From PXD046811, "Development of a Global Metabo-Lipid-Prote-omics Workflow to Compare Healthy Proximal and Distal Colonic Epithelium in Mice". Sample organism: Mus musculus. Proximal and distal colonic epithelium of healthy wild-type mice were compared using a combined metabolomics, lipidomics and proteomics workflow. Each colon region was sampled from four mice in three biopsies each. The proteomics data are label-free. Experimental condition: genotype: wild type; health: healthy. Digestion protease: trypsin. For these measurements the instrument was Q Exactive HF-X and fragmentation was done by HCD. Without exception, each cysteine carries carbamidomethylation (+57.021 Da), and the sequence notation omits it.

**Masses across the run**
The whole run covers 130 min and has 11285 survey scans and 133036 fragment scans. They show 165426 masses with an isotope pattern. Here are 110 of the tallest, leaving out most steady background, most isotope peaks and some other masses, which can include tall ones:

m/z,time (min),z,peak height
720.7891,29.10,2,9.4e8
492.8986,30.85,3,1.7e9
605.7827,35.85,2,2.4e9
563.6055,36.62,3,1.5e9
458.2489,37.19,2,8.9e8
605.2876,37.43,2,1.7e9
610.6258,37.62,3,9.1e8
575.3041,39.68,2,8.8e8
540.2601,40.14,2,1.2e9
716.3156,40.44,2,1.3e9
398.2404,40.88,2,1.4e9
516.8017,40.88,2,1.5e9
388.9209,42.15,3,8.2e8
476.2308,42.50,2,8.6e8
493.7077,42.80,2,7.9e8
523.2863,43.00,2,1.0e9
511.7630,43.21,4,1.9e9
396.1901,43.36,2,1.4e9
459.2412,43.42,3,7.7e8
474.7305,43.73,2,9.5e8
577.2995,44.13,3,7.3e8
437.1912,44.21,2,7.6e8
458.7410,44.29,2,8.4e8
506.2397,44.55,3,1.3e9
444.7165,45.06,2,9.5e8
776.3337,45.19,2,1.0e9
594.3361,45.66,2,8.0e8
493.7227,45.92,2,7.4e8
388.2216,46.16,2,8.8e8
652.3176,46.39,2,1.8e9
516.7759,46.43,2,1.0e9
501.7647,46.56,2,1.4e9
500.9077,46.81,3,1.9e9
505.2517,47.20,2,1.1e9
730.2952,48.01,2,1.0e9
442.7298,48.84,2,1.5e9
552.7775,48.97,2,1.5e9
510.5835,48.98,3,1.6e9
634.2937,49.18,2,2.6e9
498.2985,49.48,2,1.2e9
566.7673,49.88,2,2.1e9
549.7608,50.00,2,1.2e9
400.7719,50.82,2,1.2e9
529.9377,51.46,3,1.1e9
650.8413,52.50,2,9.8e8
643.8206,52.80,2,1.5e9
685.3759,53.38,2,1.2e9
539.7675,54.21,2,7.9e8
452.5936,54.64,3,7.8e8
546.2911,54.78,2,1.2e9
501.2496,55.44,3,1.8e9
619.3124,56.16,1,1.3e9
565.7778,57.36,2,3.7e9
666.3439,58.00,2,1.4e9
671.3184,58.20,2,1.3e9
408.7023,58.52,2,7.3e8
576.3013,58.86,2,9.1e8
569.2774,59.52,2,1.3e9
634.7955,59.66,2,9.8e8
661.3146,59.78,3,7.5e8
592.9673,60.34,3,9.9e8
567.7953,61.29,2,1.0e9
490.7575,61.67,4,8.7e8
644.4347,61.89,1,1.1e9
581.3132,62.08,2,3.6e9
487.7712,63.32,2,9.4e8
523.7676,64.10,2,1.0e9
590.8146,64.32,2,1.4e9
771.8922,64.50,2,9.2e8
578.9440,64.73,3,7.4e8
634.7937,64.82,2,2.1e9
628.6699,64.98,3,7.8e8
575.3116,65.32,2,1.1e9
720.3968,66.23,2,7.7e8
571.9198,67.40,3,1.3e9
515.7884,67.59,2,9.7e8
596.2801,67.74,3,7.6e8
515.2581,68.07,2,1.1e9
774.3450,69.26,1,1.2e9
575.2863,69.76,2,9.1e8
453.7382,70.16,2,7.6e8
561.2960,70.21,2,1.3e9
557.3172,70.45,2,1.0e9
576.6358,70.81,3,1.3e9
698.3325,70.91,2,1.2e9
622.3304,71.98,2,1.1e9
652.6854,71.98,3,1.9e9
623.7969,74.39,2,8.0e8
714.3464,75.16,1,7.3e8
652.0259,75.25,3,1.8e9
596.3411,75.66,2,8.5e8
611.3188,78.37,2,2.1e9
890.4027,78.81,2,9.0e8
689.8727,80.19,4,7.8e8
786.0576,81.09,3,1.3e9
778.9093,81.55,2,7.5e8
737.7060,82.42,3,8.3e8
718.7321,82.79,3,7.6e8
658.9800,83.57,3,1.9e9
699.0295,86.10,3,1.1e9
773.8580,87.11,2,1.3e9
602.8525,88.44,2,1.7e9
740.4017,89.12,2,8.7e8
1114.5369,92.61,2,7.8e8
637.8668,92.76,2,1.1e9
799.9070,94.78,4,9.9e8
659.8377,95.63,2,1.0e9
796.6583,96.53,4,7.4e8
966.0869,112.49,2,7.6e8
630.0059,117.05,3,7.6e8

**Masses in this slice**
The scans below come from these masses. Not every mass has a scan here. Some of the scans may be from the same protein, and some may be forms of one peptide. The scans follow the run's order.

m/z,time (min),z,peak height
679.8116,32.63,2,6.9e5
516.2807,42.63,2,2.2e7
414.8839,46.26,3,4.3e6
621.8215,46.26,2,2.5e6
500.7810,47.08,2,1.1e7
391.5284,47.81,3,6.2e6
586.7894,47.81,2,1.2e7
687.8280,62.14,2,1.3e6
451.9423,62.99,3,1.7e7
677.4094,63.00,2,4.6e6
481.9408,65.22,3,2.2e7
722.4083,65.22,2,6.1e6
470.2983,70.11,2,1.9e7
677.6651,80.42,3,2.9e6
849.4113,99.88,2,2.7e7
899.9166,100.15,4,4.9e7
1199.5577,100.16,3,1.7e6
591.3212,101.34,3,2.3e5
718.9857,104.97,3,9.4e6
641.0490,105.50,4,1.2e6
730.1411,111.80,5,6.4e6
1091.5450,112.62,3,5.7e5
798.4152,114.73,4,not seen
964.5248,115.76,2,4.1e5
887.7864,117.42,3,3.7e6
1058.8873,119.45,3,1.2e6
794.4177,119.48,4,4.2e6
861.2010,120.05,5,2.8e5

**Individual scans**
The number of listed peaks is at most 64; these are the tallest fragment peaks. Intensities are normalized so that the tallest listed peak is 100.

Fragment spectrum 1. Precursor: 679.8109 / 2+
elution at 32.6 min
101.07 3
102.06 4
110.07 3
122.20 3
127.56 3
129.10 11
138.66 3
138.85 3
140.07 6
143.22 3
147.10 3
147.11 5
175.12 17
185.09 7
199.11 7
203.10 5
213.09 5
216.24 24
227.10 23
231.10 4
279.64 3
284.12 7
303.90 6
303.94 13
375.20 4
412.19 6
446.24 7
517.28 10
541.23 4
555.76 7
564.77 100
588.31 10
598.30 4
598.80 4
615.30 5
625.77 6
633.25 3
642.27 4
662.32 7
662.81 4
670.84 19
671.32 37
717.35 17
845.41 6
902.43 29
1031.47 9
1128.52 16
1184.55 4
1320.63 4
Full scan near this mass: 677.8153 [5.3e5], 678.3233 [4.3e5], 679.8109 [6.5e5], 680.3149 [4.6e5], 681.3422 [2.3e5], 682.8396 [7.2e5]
Assigned peaks:
101.07 → imm(Q)
102.06 → a(1)
175.12 → y(1)
199.11 → int. TP
203.10 → a(2)
213.09 → b(2)-H2O
227.10 → int. PE
231.10 → b(2)
284.12 → int. PEG
375.20 → y(3)
412.19 → int. PEGQ
446.24 → y(4)
517.28 → y(5)
555.76 → y(11)-H2O^2
564.77 → y(11)^2
588.31 → y(6)
615.30 → y(12)^2
642.27 → b(6)
717.35 → y(7)
845.41 → y(8)
902.43 → y(9)
1031.47 → y(10)
1128.52 → y(11)
Peptide matches: {"ETPEGQEAAAAER": "confident, 99%"}

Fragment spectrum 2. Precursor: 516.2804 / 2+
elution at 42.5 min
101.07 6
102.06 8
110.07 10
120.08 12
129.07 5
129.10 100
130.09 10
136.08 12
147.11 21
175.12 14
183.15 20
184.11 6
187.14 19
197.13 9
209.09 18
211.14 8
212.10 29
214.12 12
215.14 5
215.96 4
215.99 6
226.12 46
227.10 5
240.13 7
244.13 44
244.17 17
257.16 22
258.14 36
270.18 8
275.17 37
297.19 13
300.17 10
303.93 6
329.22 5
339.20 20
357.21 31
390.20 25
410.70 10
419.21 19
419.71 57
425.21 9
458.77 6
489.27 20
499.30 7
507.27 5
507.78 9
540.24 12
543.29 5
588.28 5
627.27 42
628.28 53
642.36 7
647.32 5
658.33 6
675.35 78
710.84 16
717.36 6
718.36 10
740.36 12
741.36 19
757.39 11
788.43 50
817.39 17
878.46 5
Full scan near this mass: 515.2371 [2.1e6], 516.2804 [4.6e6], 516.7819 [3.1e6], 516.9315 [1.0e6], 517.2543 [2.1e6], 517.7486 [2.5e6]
Assigned peaks:
101.07 → imm(Q)
129.10 → y(1)-H2O
130.09 → y(1)-NH3
147.11 → y(1)
226.12 → b(2)-H2O
227.10 → b(2)-NH3
244.13 → b(2)
257.16 → y(2)-H2O
258.14 → y(2)-NH3
275.17 → y(2)
300.17 → int. IW
329.22 → a(3)
339.20 → b(3)-H2O
357.21 → b(3)
390.20 → y(3)
458.77 → y(7)^2
489.27 → y(4)
507.27 → parent-H2O^2
543.29 → b(4)
642.36 → b(5)
658.33 → y(5)-NH3
675.35 → y(5)
740.36 → b(6)-NH3
757.39 → b(6)
788.43 → y(6)
Peptide matches: {"DKIWVDQK": "confident, 99%"}

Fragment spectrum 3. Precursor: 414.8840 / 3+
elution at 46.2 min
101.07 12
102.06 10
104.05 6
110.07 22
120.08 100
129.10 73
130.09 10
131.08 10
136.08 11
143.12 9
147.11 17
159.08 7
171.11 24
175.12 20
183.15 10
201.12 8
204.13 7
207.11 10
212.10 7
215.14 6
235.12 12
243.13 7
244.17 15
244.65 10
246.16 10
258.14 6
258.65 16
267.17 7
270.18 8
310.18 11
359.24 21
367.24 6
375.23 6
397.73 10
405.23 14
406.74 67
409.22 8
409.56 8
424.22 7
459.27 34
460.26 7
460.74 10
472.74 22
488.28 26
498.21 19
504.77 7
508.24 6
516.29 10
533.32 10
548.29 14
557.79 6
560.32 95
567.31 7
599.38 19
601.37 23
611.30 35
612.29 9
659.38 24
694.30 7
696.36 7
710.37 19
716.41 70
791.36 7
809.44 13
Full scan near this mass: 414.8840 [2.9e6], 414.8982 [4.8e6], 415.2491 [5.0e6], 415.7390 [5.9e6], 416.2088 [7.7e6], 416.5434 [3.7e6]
Assigned peaks:
101.07 → imm(Q)
102.06 → imm(E)
120.08 → imm(F)
129.10 → y(1)-H2O
130.09 → y(1)-NH3
136.08 → imm(Y)
147.11 → y(1)
207.11 → a(2)
310.18 → y(2)
460.74 → y(7)-NH3^2
504.77 → y(8)^2
548.29 → y(9)^2
567.31 → y(4)
696.36 → y(5)
809.44 → y(6)
Peptide matches: {"FSAQLEKEYK": "confident, 99%"}
Probably mixed in: LGVTGNIR [z=2] - b(2) 171.11, y(1) 175.12, b(3) 270.18, y(4) 459.27, y(5) 560.32, y(6) 659.38, y(7) 716.41

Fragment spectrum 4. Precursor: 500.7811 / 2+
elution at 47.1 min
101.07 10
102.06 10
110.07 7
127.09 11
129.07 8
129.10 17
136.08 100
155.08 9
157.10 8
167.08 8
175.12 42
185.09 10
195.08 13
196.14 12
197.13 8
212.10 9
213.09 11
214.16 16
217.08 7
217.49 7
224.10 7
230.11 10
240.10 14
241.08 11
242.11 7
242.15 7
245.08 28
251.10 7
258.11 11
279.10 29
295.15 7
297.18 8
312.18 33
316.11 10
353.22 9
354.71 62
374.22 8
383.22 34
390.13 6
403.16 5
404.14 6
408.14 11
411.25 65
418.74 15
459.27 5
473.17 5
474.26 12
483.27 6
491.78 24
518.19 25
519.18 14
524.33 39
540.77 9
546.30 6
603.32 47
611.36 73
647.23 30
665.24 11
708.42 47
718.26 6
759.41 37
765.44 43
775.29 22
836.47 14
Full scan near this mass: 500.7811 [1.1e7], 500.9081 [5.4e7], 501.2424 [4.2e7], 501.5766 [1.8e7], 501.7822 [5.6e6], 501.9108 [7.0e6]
Assigned peaks:
101.07 → a(1)
175.12 → y(1)
214.16 → a(2)
242.15 → b(2)
459.27 → y(4)
491.78 → parent-H2O^2
546.30 → y(5)
603.32 → y(6)
759.41 → y(8)
Peptide matches: {"QLGVGSGNLR": "confident, 99%"}
Probably mixed in: QEYDEAGPSIVHR [z=3] - b(2) 258.11, y(2) 312.18, y(3) 411.25, y(4) 524.33, y(5) 611.36, b(5) 665.24, y(6) 708.42, y(7) 765.44, y(8) 836.47

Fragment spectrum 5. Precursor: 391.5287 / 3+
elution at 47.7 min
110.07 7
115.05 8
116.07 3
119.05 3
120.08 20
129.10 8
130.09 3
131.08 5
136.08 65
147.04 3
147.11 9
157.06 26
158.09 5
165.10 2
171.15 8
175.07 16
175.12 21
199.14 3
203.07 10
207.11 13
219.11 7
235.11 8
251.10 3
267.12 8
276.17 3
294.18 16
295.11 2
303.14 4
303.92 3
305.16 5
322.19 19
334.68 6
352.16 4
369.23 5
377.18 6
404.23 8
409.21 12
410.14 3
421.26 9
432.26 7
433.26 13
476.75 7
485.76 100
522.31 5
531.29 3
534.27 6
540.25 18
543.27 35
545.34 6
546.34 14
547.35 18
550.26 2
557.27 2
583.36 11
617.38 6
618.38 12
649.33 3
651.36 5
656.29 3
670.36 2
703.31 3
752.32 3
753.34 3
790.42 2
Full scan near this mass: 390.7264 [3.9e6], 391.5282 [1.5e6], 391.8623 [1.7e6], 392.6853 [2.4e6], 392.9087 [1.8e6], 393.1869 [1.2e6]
Assigned peaks:
120.08 → imm(F)
136.08 → imm(Y)
158.09 → y(1)-NH3
175.07 → a(2)
175.12 → y(1)
203.07 → b(2)
305.16 → y(2)-NH3
322.19 → y(2)
404.23 → y(6)^2
421.26 → y(3)
476.75 → y(7)-H2O^2
485.76 → y(7)^2
534.27 → y(8)-H2O^2
543.27 → y(8)^2
550.26 → int. YRET
752.32 → b(6)
790.42 → y(6)-NH3
Peptide matches: {"SDYRETVFR": "confident, 99%"}

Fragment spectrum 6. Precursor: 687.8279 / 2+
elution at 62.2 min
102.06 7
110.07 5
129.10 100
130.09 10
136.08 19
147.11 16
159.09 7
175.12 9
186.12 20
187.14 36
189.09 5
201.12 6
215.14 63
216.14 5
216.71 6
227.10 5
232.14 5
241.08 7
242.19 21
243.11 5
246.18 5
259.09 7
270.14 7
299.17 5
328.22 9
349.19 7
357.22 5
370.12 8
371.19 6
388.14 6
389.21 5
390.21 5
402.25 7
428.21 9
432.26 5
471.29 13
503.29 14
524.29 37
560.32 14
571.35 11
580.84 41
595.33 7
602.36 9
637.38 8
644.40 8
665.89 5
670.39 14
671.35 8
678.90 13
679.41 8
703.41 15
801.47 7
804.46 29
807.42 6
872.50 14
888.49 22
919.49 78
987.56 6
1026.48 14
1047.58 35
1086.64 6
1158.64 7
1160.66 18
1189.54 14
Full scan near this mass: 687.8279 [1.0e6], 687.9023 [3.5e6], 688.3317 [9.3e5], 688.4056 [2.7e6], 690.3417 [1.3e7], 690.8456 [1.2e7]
Assigned peaks:
129.10 → y(1)-H2O
130.09 → y(1)-NH3
136.08 → imm(Y)
147.11 → y(1)
159.09 → imm(W)
186.12 → b(2)
246.18 → y(2)
349.19 → b(3)
432.26 → y(3)
595.33 → y(4)
1026.48 → y(8)
1189.54 → y(9)
Peptide matches: {"GKYGCVDYWVK": "probable, 90%"}
Probably mixed in: TLLKDTTVTGLGR [z=2] - y(1) 175.12, b(2) 215.14, y(2) 232.14, b(3) 328.22, y(4) 402.25, y(5) 503.29, b(5) 571.35, y(6) 602.36, y(7) 703.41, y(8) 804.46, y(9) 919.49, y(10) 1047.58

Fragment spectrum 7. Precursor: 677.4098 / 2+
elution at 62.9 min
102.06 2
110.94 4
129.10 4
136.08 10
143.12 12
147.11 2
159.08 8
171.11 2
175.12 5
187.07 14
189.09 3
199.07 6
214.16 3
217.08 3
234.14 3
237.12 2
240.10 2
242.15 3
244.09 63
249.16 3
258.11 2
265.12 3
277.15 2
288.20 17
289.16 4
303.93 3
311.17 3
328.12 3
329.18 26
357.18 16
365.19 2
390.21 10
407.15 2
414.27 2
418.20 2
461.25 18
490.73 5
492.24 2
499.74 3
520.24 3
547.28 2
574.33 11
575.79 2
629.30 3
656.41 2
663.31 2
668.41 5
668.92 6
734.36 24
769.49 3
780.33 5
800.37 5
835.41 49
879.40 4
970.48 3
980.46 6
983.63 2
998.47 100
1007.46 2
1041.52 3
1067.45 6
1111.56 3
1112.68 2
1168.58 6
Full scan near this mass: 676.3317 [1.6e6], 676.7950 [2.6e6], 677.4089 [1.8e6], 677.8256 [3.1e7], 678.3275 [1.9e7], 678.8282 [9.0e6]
Assigned peaks:
102.06 → imm(E)
129.10 → y(1)-H2O
147.11 → y(1)
214.16 → a(2)
242.15 → b(2)
414.27 → y(4)
656.41 → y(6)
668.41 → parent-H2O^2
769.49 → y(7)
983.63 → y(9)
1112.68 → y(10)
Peptide matches: {"QLETILNKPGLK": "probable, 90%"}
Probably mixed in: DAGIYTCIATNR [z=2] - y(1) 175.12, b(2) 187.07, b(3) 244.09, y(2) 289.16, b(4) 357.18, y(3) 390.21, y(4) 461.25, b(5) 520.24, y(5) 574.33, y(6) 734.36, y(7) 835.41, y(8) 998.47, y(9) 1111.56, y(10) 1168.58

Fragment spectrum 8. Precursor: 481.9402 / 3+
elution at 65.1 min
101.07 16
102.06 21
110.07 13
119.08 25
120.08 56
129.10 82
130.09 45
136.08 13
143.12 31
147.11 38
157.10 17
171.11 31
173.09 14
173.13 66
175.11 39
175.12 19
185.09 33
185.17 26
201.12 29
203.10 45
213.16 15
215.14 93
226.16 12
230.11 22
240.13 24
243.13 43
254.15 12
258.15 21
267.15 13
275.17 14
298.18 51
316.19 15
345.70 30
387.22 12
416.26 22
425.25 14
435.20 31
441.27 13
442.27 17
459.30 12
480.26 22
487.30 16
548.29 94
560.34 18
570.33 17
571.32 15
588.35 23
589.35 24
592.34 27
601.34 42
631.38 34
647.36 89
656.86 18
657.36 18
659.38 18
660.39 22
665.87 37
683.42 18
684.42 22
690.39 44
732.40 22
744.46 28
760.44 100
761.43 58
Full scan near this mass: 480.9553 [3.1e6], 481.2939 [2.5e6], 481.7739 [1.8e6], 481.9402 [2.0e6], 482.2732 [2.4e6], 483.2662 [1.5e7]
Assigned peaks:
101.07 → imm(Q)
102.06 → a(1)
129.10 → y(1)-H2O
130.09 → y(1)-NH3
147.11 → y(1)
215.14 → a(2)
243.13 → b(2)
258.15 → y(2)-NH3
275.17 → y(2)
298.18 → b(5)-H2O^2
592.34 → y(10)-H2O^2
601.34 → y(10)^2
631.38 → y(5)
Peptide matches: {"ELKEIAEDKIQK": "probable, 85%", "LEKEIAEDKIQK": "unlikely, 5%"}
Two adjacent residues could be the other way round.
Probably mixed in: TTLVIMER [z=2] - y(1) 175.12, b(2) 203.10, b(3) 316.19, y(3) 435.20, y(4) 548.29, y(5) 647.36, b(6) 659.38, y(6) 760.44

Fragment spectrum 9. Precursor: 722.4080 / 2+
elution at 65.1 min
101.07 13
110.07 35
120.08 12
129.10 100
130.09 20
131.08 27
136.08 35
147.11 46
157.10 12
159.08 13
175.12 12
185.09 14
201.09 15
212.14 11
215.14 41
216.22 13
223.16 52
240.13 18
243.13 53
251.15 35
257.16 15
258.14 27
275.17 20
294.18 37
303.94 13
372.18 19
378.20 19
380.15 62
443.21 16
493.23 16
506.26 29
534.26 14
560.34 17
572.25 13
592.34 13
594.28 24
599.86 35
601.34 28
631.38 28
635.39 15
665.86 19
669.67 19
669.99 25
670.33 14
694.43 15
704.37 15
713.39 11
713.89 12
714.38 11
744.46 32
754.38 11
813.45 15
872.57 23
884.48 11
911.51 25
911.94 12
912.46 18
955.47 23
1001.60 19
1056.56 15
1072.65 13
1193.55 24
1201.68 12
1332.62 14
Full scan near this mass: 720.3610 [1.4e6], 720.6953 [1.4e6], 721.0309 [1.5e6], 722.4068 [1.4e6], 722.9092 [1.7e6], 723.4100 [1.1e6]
Same neutral mass as scan 8, in a different charge state and at about the same time. Recurring here: scan 8's b(2), y(1), y(2), y(5) and y(10)^2.
Assigned peaks:
101.07 → imm(Q)
129.10 → y(1)-H2O
130.09 → y(1)-NH3
147.11 → y(1)
215.14 → a(2)
243.13 → b(2)
257.16 → y(2)-H2O
258.14 → y(2)-NH3
275.17 → y(2)
443.21 → int. EIAE
592.34 → y(10)-H2O^2
601.34 → y(10)^2
631.38 → y(5)
713.89 → parent-NH3^2
1056.56 → b(9)
1201.68 → y(10)
Peptide matches: {"ELKEIAEDKIQK": "possible, 50%", "LEKEIAEDKIQK": "unlikely, 25%", "ELEKIAEDKIQK": "unlikely, 15%"}
Two adjacent residues could be the other way round.

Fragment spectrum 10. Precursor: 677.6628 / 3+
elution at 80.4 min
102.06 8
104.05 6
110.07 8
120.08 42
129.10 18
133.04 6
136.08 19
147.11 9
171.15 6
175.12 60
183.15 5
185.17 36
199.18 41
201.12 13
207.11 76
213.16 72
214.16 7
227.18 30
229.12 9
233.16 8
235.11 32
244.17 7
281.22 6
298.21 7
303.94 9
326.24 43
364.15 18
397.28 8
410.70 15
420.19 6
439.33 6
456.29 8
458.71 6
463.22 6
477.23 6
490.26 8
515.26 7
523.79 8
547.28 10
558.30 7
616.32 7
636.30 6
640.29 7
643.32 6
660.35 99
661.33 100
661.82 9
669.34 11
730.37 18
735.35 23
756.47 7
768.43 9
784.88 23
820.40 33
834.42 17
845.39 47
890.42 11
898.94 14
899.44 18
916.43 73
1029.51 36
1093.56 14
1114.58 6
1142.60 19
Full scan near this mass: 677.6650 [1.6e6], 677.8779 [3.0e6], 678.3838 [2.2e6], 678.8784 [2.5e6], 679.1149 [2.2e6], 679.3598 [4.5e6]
Assigned peaks:
102.06 → imm(E)
120.08 → imm(F)
129.10 → y(1)-H2O
136.08 → imm(Y)
147.11 → y(1)
207.11 → a(2)
235.11 → b(2)
364.15 → b(3)
463.22 → b(4)
477.23 → y(5)
547.28 → y(10)^2
640.29 → y(6)
661.82 → y(12)^2
735.35 → y(13)^2
784.88 → y(14)^2
834.42 → y(15)^2
890.42 → y(16)-NH3^2
898.94 → y(16)^2
899.44 → y(16)^2 isotope
1093.56 → y(10)
Peptide matches: {"SFEVVFNDPEKVYGSGEK": "confident, 99%"}

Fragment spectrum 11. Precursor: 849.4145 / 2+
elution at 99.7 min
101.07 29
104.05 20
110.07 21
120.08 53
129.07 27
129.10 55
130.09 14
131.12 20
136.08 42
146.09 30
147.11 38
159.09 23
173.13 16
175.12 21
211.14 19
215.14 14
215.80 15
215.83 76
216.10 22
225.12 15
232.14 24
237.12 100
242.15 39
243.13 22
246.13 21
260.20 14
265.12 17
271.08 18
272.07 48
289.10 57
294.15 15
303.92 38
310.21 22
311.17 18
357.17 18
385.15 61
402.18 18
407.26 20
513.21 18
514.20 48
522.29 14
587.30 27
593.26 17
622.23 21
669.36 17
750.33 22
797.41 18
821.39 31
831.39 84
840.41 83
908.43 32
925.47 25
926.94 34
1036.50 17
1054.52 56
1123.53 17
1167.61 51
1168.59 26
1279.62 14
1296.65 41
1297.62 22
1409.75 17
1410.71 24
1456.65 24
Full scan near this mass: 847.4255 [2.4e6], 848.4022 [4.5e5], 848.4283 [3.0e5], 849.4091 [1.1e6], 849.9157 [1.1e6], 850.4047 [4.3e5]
Assigned peaks:
101.07 → a(1)
120.08 → imm(F)
129.10 → y(1)-H2O
130.09 → y(1)-NH3
147.11 → y(1)
215.14 → int. IE-CO
225.12 → int. IE-H2O
243.13 → int. IE
260.20 → y(2)
271.08 → b(2)-H2O
272.07 → b(2)-NH3
289.10 → b(2)
385.15 → b(3)-NH3
402.18 → b(3)
407.26 → y(3)
513.21 → b(4)-H2O
514.20 → b(4)-NH3
522.29 → y(4)
669.36 → y(5)
797.41 → y(6)
840.41 → parent-H2O^2
925.47 → y(7)
1036.50 → y(8)-H2O
1054.52 → y(8)
1167.61 → y(9)
1279.62 → y(10)-NH3
1296.65 → y(10)
1409.75 → y(11)
Peptide matches: {"QCIELEQQFDFLK": "confident, 99%"}

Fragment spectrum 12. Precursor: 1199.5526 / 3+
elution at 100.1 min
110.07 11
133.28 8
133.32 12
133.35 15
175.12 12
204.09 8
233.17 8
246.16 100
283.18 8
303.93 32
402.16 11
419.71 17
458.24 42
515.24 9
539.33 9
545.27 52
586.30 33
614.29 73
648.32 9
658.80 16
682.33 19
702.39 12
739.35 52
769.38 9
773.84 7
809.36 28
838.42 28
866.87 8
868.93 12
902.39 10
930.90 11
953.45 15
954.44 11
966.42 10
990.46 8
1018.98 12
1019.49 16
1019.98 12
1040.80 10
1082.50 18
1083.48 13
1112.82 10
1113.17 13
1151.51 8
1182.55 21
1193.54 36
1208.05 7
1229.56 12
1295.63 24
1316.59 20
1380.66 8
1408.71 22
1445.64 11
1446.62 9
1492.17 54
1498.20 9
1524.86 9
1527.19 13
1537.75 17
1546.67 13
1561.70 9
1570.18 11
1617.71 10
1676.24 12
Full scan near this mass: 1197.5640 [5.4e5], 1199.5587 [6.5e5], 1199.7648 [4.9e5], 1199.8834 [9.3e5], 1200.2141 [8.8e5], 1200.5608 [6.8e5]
Assigned peaks:
110.07 → imm(H)
175.12 → y(1)
233.17 → a(2)
246.16 → y(2)
419.71 → y(8)^2
458.24 → y(4)
545.27 → y(5)
586.30 → a(5)
614.29 → b(5)
648.32 → b(12)^2
658.80 → y(12)^2
682.33 → y(6)
739.35 → y(7)
769.38 → b(14)^2
773.84 → y(14)^2
809.36 → y(15)^2
838.42 → y(8)
866.87 → y(16)^2
868.93 → b(16)^2
902.39 → y(17)^2
930.90 → y(18)^2
953.45 → y(9)
954.44 → b(9)
966.42 → y(19)^2
990.46 → b(19)^2
1082.50 → y(10)
1083.48 → b(10)
1151.51 → y(22)^2
1182.55 → b(11)
1193.54 → parent-H2O^3
1208.05 → y(23)^2
1229.56 → y(11)
1295.63 → b(12)
1316.59 → y(12)
1408.71 → b(13)
1445.64 → y(13)
1492.17 → y(29)^2
1537.75 → b(14)
1546.67 → y(14)
1561.70 → b(30)-NH3^2
1570.18 → b(30)^2
1617.71 → y(15)
1676.24 → b(32)^2
Peptide matches: {"FLSEHPGGEEVLLEQAGADATESFEDVGHSPDAR": "confident, 99%"}

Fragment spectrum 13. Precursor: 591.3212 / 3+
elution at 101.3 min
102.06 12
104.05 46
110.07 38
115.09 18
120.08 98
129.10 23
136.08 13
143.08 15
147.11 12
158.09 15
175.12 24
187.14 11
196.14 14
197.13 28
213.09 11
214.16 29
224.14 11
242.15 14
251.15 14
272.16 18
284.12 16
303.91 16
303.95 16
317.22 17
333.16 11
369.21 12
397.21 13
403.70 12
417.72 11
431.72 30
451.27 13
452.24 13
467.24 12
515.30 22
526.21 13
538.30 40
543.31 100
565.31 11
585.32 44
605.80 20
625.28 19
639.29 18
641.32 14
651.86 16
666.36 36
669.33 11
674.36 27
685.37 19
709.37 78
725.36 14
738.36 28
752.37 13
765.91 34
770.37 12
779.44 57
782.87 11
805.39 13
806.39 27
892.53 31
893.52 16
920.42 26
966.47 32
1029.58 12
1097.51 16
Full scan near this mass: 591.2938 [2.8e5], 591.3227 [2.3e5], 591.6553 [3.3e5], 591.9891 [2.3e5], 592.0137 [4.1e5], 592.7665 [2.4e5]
Assigned peaks:
110.07 → imm(H)
136.08 → imm(Y)
158.09 → y(1)-NH3
175.12 → y(1)
214.16 → a(2)
224.14 → b(2)-H2O
242.15 → b(2)
431.72 → b(7)-H2O^2
515.30 → y(8)^2
526.21 → int. N(deam)CLH
565.31 → y(4)
585.32 → parent-H2O^3
651.86 → y(10)^2
666.36 → y(5)
709.37 → y(11)^2
765.91 → y(12)^2
779.44 → y(6)
892.53 → y(7)
1029.58 → y(8)
Peptide matches: {"QLLN(deam)CLHIITLYNR": "confident, 98%"}

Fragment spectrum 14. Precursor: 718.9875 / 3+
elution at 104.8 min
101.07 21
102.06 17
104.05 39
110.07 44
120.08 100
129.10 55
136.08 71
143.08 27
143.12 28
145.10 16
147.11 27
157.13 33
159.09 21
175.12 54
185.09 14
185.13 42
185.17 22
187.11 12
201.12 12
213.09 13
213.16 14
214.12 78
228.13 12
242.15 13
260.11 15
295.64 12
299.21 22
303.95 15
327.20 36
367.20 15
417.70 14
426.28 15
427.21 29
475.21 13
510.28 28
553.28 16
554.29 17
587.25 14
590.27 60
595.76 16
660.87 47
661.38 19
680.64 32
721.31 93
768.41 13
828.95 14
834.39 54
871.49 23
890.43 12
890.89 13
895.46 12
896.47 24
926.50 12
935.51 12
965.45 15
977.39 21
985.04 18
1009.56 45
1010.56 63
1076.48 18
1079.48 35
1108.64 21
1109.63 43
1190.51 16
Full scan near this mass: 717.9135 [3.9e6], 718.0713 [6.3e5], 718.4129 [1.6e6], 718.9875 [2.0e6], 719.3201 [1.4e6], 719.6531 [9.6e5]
Assigned peaks:
104.05 → imm(M)
110.07 → imm(H)
120.08 → imm(F)
136.08 → imm(Y)
175.12 → y(1)
185.09 → a(2)
213.09 → b(2)
295.64 → y(4)^2
417.70 → y(6)^2
427.21 → y(3)
587.25 → b(10)-NH3^2
590.27 → y(4)
595.76 → b(10)^2
680.64 → y(16)^3
721.31 → y(5)
834.39 → y(6)
1076.48 → b(9)
1079.48 → y(8)
1190.51 → b(10)
Peptide matches: {"DPDCFKDVVNMLMYHDR": "confident, 99%"}
Probably mixed in: AAALVLQTIWGYK [z=2] - b(2) 143.08, y(1) 147.11, b(3) 214.12, b(4) 327.20, y(3) 367.20, b(5) 426.28, y(4) 553.28

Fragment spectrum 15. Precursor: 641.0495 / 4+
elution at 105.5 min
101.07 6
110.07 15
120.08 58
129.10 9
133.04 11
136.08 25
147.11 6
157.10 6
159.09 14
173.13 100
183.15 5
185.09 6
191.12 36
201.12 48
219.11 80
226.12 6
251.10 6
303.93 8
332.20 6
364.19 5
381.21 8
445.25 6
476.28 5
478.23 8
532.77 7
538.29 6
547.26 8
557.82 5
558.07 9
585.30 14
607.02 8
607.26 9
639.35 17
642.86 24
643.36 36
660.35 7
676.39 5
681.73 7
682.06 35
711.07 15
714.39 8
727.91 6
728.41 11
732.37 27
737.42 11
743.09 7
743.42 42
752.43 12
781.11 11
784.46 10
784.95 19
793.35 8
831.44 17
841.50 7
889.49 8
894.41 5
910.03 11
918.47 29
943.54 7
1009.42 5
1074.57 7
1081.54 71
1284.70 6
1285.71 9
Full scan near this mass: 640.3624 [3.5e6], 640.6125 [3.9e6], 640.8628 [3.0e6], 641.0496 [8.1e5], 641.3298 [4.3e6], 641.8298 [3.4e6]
Assigned peaks:
110.07 → imm(H)
129.10 → y(1)-H2O
133.04 → imm(C(cam))
147.11 → y(1)
159.09 → imm(W)
478.23 → y(4)
532.77 → b(10)^2
793.35 → y(6)
894.41 → y(7)
1009.42 → y(8)
Peptide matches: {"DEHGKLLAEAVDLCDTWEAMEK as its M+1 isotope": "probable, 85%"}

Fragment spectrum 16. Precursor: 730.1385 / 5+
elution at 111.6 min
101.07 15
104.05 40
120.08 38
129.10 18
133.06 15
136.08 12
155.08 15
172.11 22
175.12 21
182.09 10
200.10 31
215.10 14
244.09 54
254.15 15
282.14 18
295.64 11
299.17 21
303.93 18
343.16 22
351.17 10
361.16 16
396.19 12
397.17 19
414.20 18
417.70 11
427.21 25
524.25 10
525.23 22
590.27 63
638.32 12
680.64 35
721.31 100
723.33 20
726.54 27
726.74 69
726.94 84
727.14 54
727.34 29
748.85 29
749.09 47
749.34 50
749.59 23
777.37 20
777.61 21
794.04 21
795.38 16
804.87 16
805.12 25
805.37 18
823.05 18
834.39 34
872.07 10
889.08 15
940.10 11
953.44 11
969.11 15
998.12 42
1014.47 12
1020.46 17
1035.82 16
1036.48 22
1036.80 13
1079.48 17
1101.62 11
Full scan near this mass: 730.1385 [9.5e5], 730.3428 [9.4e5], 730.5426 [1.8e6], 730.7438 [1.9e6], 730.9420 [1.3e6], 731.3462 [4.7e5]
Relative to scan 14, the neutral mass is about 1491.72 Da heavier. The peaks in common include that scan's y(3), y(4), y(4)^2, y(5), y(6), y(6)^2, y(8) and y(16)^3.
Assigned peaks:
101.07 → a(1)
104.05 → imm(M)
120.08 → imm(F)
136.08 → imm(Y)
172.11 → a(2)
175.12 → y(1)
182.09 → b(2)-H2O
200.10 → b(2)
215.10 → int. VD
244.09 → int. DQ
282.14 → b(3)-NH3
295.64 → y(4)^2
299.17 → b(3)
343.16 → int. VDQ
361.16 → y(5)^2
396.19 → b(4)-H2O
397.17 → b(4)-NH3
414.20 → b(4)
417.70 → y(6)^2
427.21 → y(3)
524.25 → b(5)-H2O
525.23 → b(5)-NH3
590.27 → y(4)
638.32 → b(6)-NH3
680.64 → y(16)^3
721.31 → y(5)
726.54 → parent-H2O^5
726.74 → parent-NH3^5
726.94 → parent-NH3^5 isotope
727.14 → parent-NH3^5 2nd isotope
727.34 → parent-NH3^5 3rd isotope
794.04 → y(19)^3
795.38 → b(15)-H2O^2
823.05 → y(20)^3
834.39 → y(6)
872.07 → y(21)^3
940.10 → y(23)^3
969.11 → y(24)^3
998.12 → y(25)^3
1020.46 → y(16)^2
1035.82 → y(26)^3
1079.48 → y(8)
Peptide matches: {"QAVDQISSGFFSPKDPDCFKDVVNMLMYHDR": "probable, 90%"}

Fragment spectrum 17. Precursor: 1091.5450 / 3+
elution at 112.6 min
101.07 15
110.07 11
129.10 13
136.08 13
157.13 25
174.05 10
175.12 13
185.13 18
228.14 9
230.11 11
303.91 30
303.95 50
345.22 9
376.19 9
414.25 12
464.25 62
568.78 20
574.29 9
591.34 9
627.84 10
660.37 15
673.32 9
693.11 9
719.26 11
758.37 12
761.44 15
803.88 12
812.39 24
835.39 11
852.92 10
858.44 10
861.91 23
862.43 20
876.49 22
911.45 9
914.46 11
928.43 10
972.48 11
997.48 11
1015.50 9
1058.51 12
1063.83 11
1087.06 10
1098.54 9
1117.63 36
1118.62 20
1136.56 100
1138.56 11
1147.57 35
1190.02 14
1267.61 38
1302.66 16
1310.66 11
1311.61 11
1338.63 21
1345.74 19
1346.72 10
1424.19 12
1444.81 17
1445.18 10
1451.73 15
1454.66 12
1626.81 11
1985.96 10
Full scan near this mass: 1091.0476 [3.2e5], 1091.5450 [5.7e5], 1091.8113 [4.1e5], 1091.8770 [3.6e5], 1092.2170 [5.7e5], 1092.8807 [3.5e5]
Assigned peaks:
101.07 → imm(Q)
110.07 → imm(H)
129.10 → y(1)-H2O
136.08 → imm(Y)
464.25 → y(4)
568.78 → y(10)^2
660.37 → y(6)
803.88 → b(14)-NH3^2
812.39 → b(14)^2
835.39 → b(8)
852.92 → b(15)-H2O^2
858.44 → y(8)-H2O
861.91 → b(15)^2
911.45 → b(16)^2
997.48 → y(18)^2
1136.56 → y(10)
1267.61 → y(11)
1338.63 → y(12)
1445.18 → b(26)-NH3^2
1451.73 → y(13)
Peptide matches: {"VEHTPDGVLW(diox)LDTQVVLAMPYDTPVPGYK": "unlikely, 35%"}

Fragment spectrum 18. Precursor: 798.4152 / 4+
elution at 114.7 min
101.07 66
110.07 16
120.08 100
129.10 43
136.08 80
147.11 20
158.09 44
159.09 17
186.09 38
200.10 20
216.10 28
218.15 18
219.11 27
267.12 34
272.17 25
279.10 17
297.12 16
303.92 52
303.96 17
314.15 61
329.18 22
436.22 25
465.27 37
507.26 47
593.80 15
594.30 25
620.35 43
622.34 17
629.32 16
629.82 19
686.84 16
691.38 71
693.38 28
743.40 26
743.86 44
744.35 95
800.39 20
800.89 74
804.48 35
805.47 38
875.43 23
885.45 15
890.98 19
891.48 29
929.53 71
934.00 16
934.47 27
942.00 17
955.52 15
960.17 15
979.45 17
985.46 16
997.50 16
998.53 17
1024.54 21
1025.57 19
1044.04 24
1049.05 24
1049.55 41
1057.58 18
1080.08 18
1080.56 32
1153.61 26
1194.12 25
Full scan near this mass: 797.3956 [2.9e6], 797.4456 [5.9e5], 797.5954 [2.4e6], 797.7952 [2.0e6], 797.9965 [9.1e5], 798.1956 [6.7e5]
Assigned peaks:
101.07 → imm(Q)
110.07 → imm(H)
120.08 → imm(F)
136.08 → imm(Y)
158.09 → a(2)
186.09 → b(2)
272.17 → y(2)
297.12 → b(3)-NH3
314.15 → b(3)
465.27 → y(8)^2
743.40 → y(13)^2
885.45 → y(15)^2
929.53 → y(8)
942.00 → y(16)^2
998.53 → y(17)^2
1057.58 → y(9)
1080.08 → y(18)^2
1153.61 → y(10)-NH3
1194.12 → y(20)^2
Peptide matches: {"NAQLDYVDLYIIHFPM(ox)ALQPGDKLFPR": "probable, 90%"}

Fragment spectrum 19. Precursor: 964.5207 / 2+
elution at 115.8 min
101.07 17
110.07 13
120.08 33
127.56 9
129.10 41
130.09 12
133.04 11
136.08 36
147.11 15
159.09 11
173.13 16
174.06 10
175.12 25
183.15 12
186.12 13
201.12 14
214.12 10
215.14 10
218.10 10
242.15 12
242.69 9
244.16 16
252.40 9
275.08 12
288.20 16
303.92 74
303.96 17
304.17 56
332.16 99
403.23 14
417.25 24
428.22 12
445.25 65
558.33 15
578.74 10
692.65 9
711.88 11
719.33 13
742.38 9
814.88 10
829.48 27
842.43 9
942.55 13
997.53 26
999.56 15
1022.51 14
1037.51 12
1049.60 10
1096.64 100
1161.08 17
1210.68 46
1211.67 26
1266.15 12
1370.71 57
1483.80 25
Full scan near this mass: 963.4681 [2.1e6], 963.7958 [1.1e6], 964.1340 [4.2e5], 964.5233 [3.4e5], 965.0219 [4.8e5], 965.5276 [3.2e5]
Assigned peaks:
133.04 → imm(C(cam))
159.09 → imm(W)
175.12 → y(1)
242.15 → int. GLA
275.08 → int. CN
304.17 → y(2)
332.16 → b(2)
403.23 → y(3)
417.25 → a(3)
445.25 → b(3)
558.33 → b(4)
829.48 → y(7)
1096.64 → y(10)
1210.68 → y(11)
1370.71 → y(12)
1483.80 → y(13)
Peptide matches: {"W(diox)LLLCNPGLAEIIVER": "probable, 90%"}

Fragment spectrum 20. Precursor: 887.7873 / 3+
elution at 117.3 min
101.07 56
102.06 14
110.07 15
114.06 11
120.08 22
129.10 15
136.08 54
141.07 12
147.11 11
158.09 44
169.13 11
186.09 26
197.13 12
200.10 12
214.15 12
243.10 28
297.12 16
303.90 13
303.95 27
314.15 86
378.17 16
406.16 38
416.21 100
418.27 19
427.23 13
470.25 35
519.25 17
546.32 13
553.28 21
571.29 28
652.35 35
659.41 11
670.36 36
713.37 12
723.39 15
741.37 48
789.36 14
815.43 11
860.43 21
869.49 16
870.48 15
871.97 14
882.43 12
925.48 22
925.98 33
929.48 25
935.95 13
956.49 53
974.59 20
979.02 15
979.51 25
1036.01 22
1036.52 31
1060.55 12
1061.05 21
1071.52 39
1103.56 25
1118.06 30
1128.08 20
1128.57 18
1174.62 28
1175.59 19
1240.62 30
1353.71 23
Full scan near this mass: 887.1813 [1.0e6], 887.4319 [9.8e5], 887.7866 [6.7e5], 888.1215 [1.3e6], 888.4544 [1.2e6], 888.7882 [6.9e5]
Against scan 18, this peptide measures about 529.29 Da lighter. Shared peaks include scan 18's b(2) and b(3). Moved by the same mass, divided by the ion's charge: scan 18's y(18)^2 to 815.43 (y(14)^2 here), y(20)^2 to 929.48 (y(16)^2 here).
Assigned peaks:
101.07 → imm(Q)
110.07 → imm(H)
120.08 → imm(F)
129.10 → y(1)-H2O
136.08 → imm(Y)
147.11 → y(1)
158.09 → a(2)
186.09 → b(2)
200.10 → int. AQ
297.12 → b(3)-NH3
314.15 → b(3)
378.17 → int. DYV
416.21 → y(4)
427.23 → b(4)
815.43 → y(14)^2
871.97 → y(15)^2
929.48 → y(16)^2
956.49 → y(9)
979.02 → y(17)^2
979.51 → y(17)^2 isotope
1060.55 → y(18)^2
1061.05 → y(18)^2 isotope
1103.56 → y(10)
1118.06 → y(19)^2
1174.62 → y(20)^2
1240.62 → y(11)
1353.71 → y(12)
Peptide matches: {"NAQLDYVDLYIIHFPMALQPGDK": "confident, 99%"}

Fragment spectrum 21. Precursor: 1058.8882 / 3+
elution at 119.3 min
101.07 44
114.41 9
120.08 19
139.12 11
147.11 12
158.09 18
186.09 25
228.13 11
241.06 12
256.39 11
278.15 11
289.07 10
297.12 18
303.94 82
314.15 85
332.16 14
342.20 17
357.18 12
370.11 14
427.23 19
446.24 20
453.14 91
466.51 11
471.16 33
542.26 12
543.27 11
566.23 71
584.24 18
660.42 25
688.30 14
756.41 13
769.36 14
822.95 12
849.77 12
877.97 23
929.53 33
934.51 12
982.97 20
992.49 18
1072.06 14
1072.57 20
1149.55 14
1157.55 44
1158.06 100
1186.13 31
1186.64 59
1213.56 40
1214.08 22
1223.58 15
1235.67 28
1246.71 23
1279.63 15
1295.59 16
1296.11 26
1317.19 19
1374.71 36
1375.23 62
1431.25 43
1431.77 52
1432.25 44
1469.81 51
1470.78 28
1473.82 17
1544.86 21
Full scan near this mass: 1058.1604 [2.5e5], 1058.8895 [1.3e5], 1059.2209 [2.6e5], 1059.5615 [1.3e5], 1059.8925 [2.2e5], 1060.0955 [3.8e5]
Compared with scan 18, this peptide measures about 15.99 Da lighter. The peaks in common include scan 18's b(2), b(3) and y(8). Shifted by that mass, divided by the ion's charge: that scan's y(18)^2 to 1072.06, y(20)^2 to 1186.13.
Assigned peaks:
101.07 → imm(Q)
120.08 → imm(F)
158.09 → a(2)
186.09 → b(2)
297.12 → b(3)-NH3
314.15 → b(3)
427.23 → b(4)
542.26 → b(5)
660.42 → y(5)
688.30 → b(6)-NH3
929.53 → y(8)
1072.06 → y(18)^2
1072.57 → y(18)^2 isotope
1186.13 → y(20)^2
1186.64 → y(20)^2 isotope
1235.67 → y(21)^2
1317.19 → y(22)^2
1374.71 → y(23)^2
1431.25 → y(24)^2
1469.81 → y(13)
Peptide matches: {"NAQLDYVDLYIIHFPMALQPGDKLFPR": "probable, 90%"}

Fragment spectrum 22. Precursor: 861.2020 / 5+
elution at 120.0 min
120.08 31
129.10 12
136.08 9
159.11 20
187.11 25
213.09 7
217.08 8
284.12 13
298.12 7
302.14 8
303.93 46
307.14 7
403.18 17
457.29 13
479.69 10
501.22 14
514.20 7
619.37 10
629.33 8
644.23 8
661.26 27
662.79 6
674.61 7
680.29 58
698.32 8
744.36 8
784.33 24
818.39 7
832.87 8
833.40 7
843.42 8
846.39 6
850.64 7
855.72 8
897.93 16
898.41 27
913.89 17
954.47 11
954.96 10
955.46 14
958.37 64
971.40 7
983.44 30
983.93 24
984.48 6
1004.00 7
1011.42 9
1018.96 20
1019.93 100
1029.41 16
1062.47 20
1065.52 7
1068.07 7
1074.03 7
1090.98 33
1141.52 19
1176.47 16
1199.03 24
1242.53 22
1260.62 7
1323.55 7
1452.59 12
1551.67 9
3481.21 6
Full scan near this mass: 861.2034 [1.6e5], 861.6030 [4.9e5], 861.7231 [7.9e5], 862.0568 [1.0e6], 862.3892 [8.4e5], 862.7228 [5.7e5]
Assigned peaks:
120.08 → imm(F)
457.29 → y(4)
514.20 → b(4)-NH3
629.33 → y(6)
680.29 → y(19)^3
698.32 → y(13)^2
744.36 → y(7)
784.33 → y(15)^2
843.42 → y(8)
897.93 → b(14)^2
913.89 → y(17)^2
954.47 → b(15)^2
955.46 → y(27)^3
971.40 → y(18)^2
1004.00 → b(16)^2
1011.42 → y(19)-NH3^2
1019.93 → y(19)^2
1074.03 → b(18)-H2O^2
Peptide matches: {"QCIELEQQFDFLKDLVASVPDMQGDGEDNHVDGDKGPR": "probable, 90%"}

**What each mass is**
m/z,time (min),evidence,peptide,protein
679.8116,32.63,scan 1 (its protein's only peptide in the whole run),ETPEGQEAAAAER,Slc7a6os (rests on one peptide)
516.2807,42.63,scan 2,DKIWVDQK,Akr1c14
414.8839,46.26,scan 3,FSAQLEKEYK,Pygb
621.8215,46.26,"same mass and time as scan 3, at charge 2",FSAQLEKEYK,Pygb
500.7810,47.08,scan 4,QLGVGSGNLR,Prorsd1
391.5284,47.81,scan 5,SDYRETVFR,Anp32b
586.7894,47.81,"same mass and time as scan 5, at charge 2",SDYRETVFR,Anp32b
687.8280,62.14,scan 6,GKYGCVDYWVK,Txnip
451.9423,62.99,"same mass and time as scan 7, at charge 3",QLETILNKPGLK,Akr1c14
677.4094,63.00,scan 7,QLETILNKPGLK,Akr1c14
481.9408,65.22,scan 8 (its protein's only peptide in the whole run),ELKEIAEDKIQK,Tacc3 (rests on one peptide)
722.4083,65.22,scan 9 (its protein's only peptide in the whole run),ELKEIAEDKIQK (uncertain),"Tacc3, if the peptide is right (rests on one peptide)"
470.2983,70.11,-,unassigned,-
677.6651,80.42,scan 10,SFEVVFNDPEKVYGSGEK,Txnip
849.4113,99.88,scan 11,QCIELEQQFDFLK,Drap1
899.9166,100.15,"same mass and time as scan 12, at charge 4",FLSEHPGGEEVLLEQAGADATESFEDVGHSPDAR,Cyb5b
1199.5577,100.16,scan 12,FLSEHPGGEEVLLEQAGADATESFEDVGHSPDAR,Cyb5b
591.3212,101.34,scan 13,QLLN(deam)CLHIITLYNR,Pygb (or a close relative)
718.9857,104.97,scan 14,DPDCFKDVVNMLMYHDR,Pygb
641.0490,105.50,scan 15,DEHGKLLAEAVDLCDTWEAMEK as its M+1 isotope,Akr1c14
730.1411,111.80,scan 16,QAVDQISSGFFSPKDPDCFKDVVNMLMYHDR,Pygb
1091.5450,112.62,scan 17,VEHTPDGVLW(diox)LDTQVVLAMPYDTPVPGYK (only a guess),"Pygb, if the peptide is right"
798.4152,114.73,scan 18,NAQLDYVDLYIIHFPM(ox)ALQPGDKLFPR,Akr1c14
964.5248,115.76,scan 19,W(diox)LLLCNPGLAEIIVER,Pygb
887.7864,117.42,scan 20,NAQLDYVDLYIIHFPMALQPGDK,Akr1c14
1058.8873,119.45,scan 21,NAQLDYVDLYIIHFPMALQPGDKLFPR,Akr1c14
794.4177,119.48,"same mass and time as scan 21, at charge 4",NAQLDYVDLYIIHFPMALQPGDKLFPR,Akr1c14
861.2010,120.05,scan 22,QCIELEQQFDFLKDLVASVPDMQGDGEDNHVDGDKGPR,Drap1

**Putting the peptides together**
- Scans 2, 7, 15, 18, 20 and 21: 5 peptides of 3-alpha-hydroxysteroid dehydrogenase type 1 (Akr1c14, Q91WT7). These scans cover residues 105-153, 172-183 and 224-231 of its 323 residues.
- Scans 3, 13, 14, 16 and 19: 5 peptides of Glycogen phosphorylase, brain form (Pygb, Q8CI94). These scans cover residues 492-507, 546-555, 577-590 and 741-771 of its 843 residues. 1 of the peptides could also come from a close relative. Scan 17 may belong here too.
- Scans 6 and 10: 2 peptides of Thioredoxin-interacting protein (Txnip, Q8BG60). These scans cover residues 9-26 and 117-127 of its 397 residues.
- Scans 11 and 22: 2 peptides of Dr1-associated corepressor (Drap1, Q9D6N5). These scans cover residues 72-109 of its 205 residues.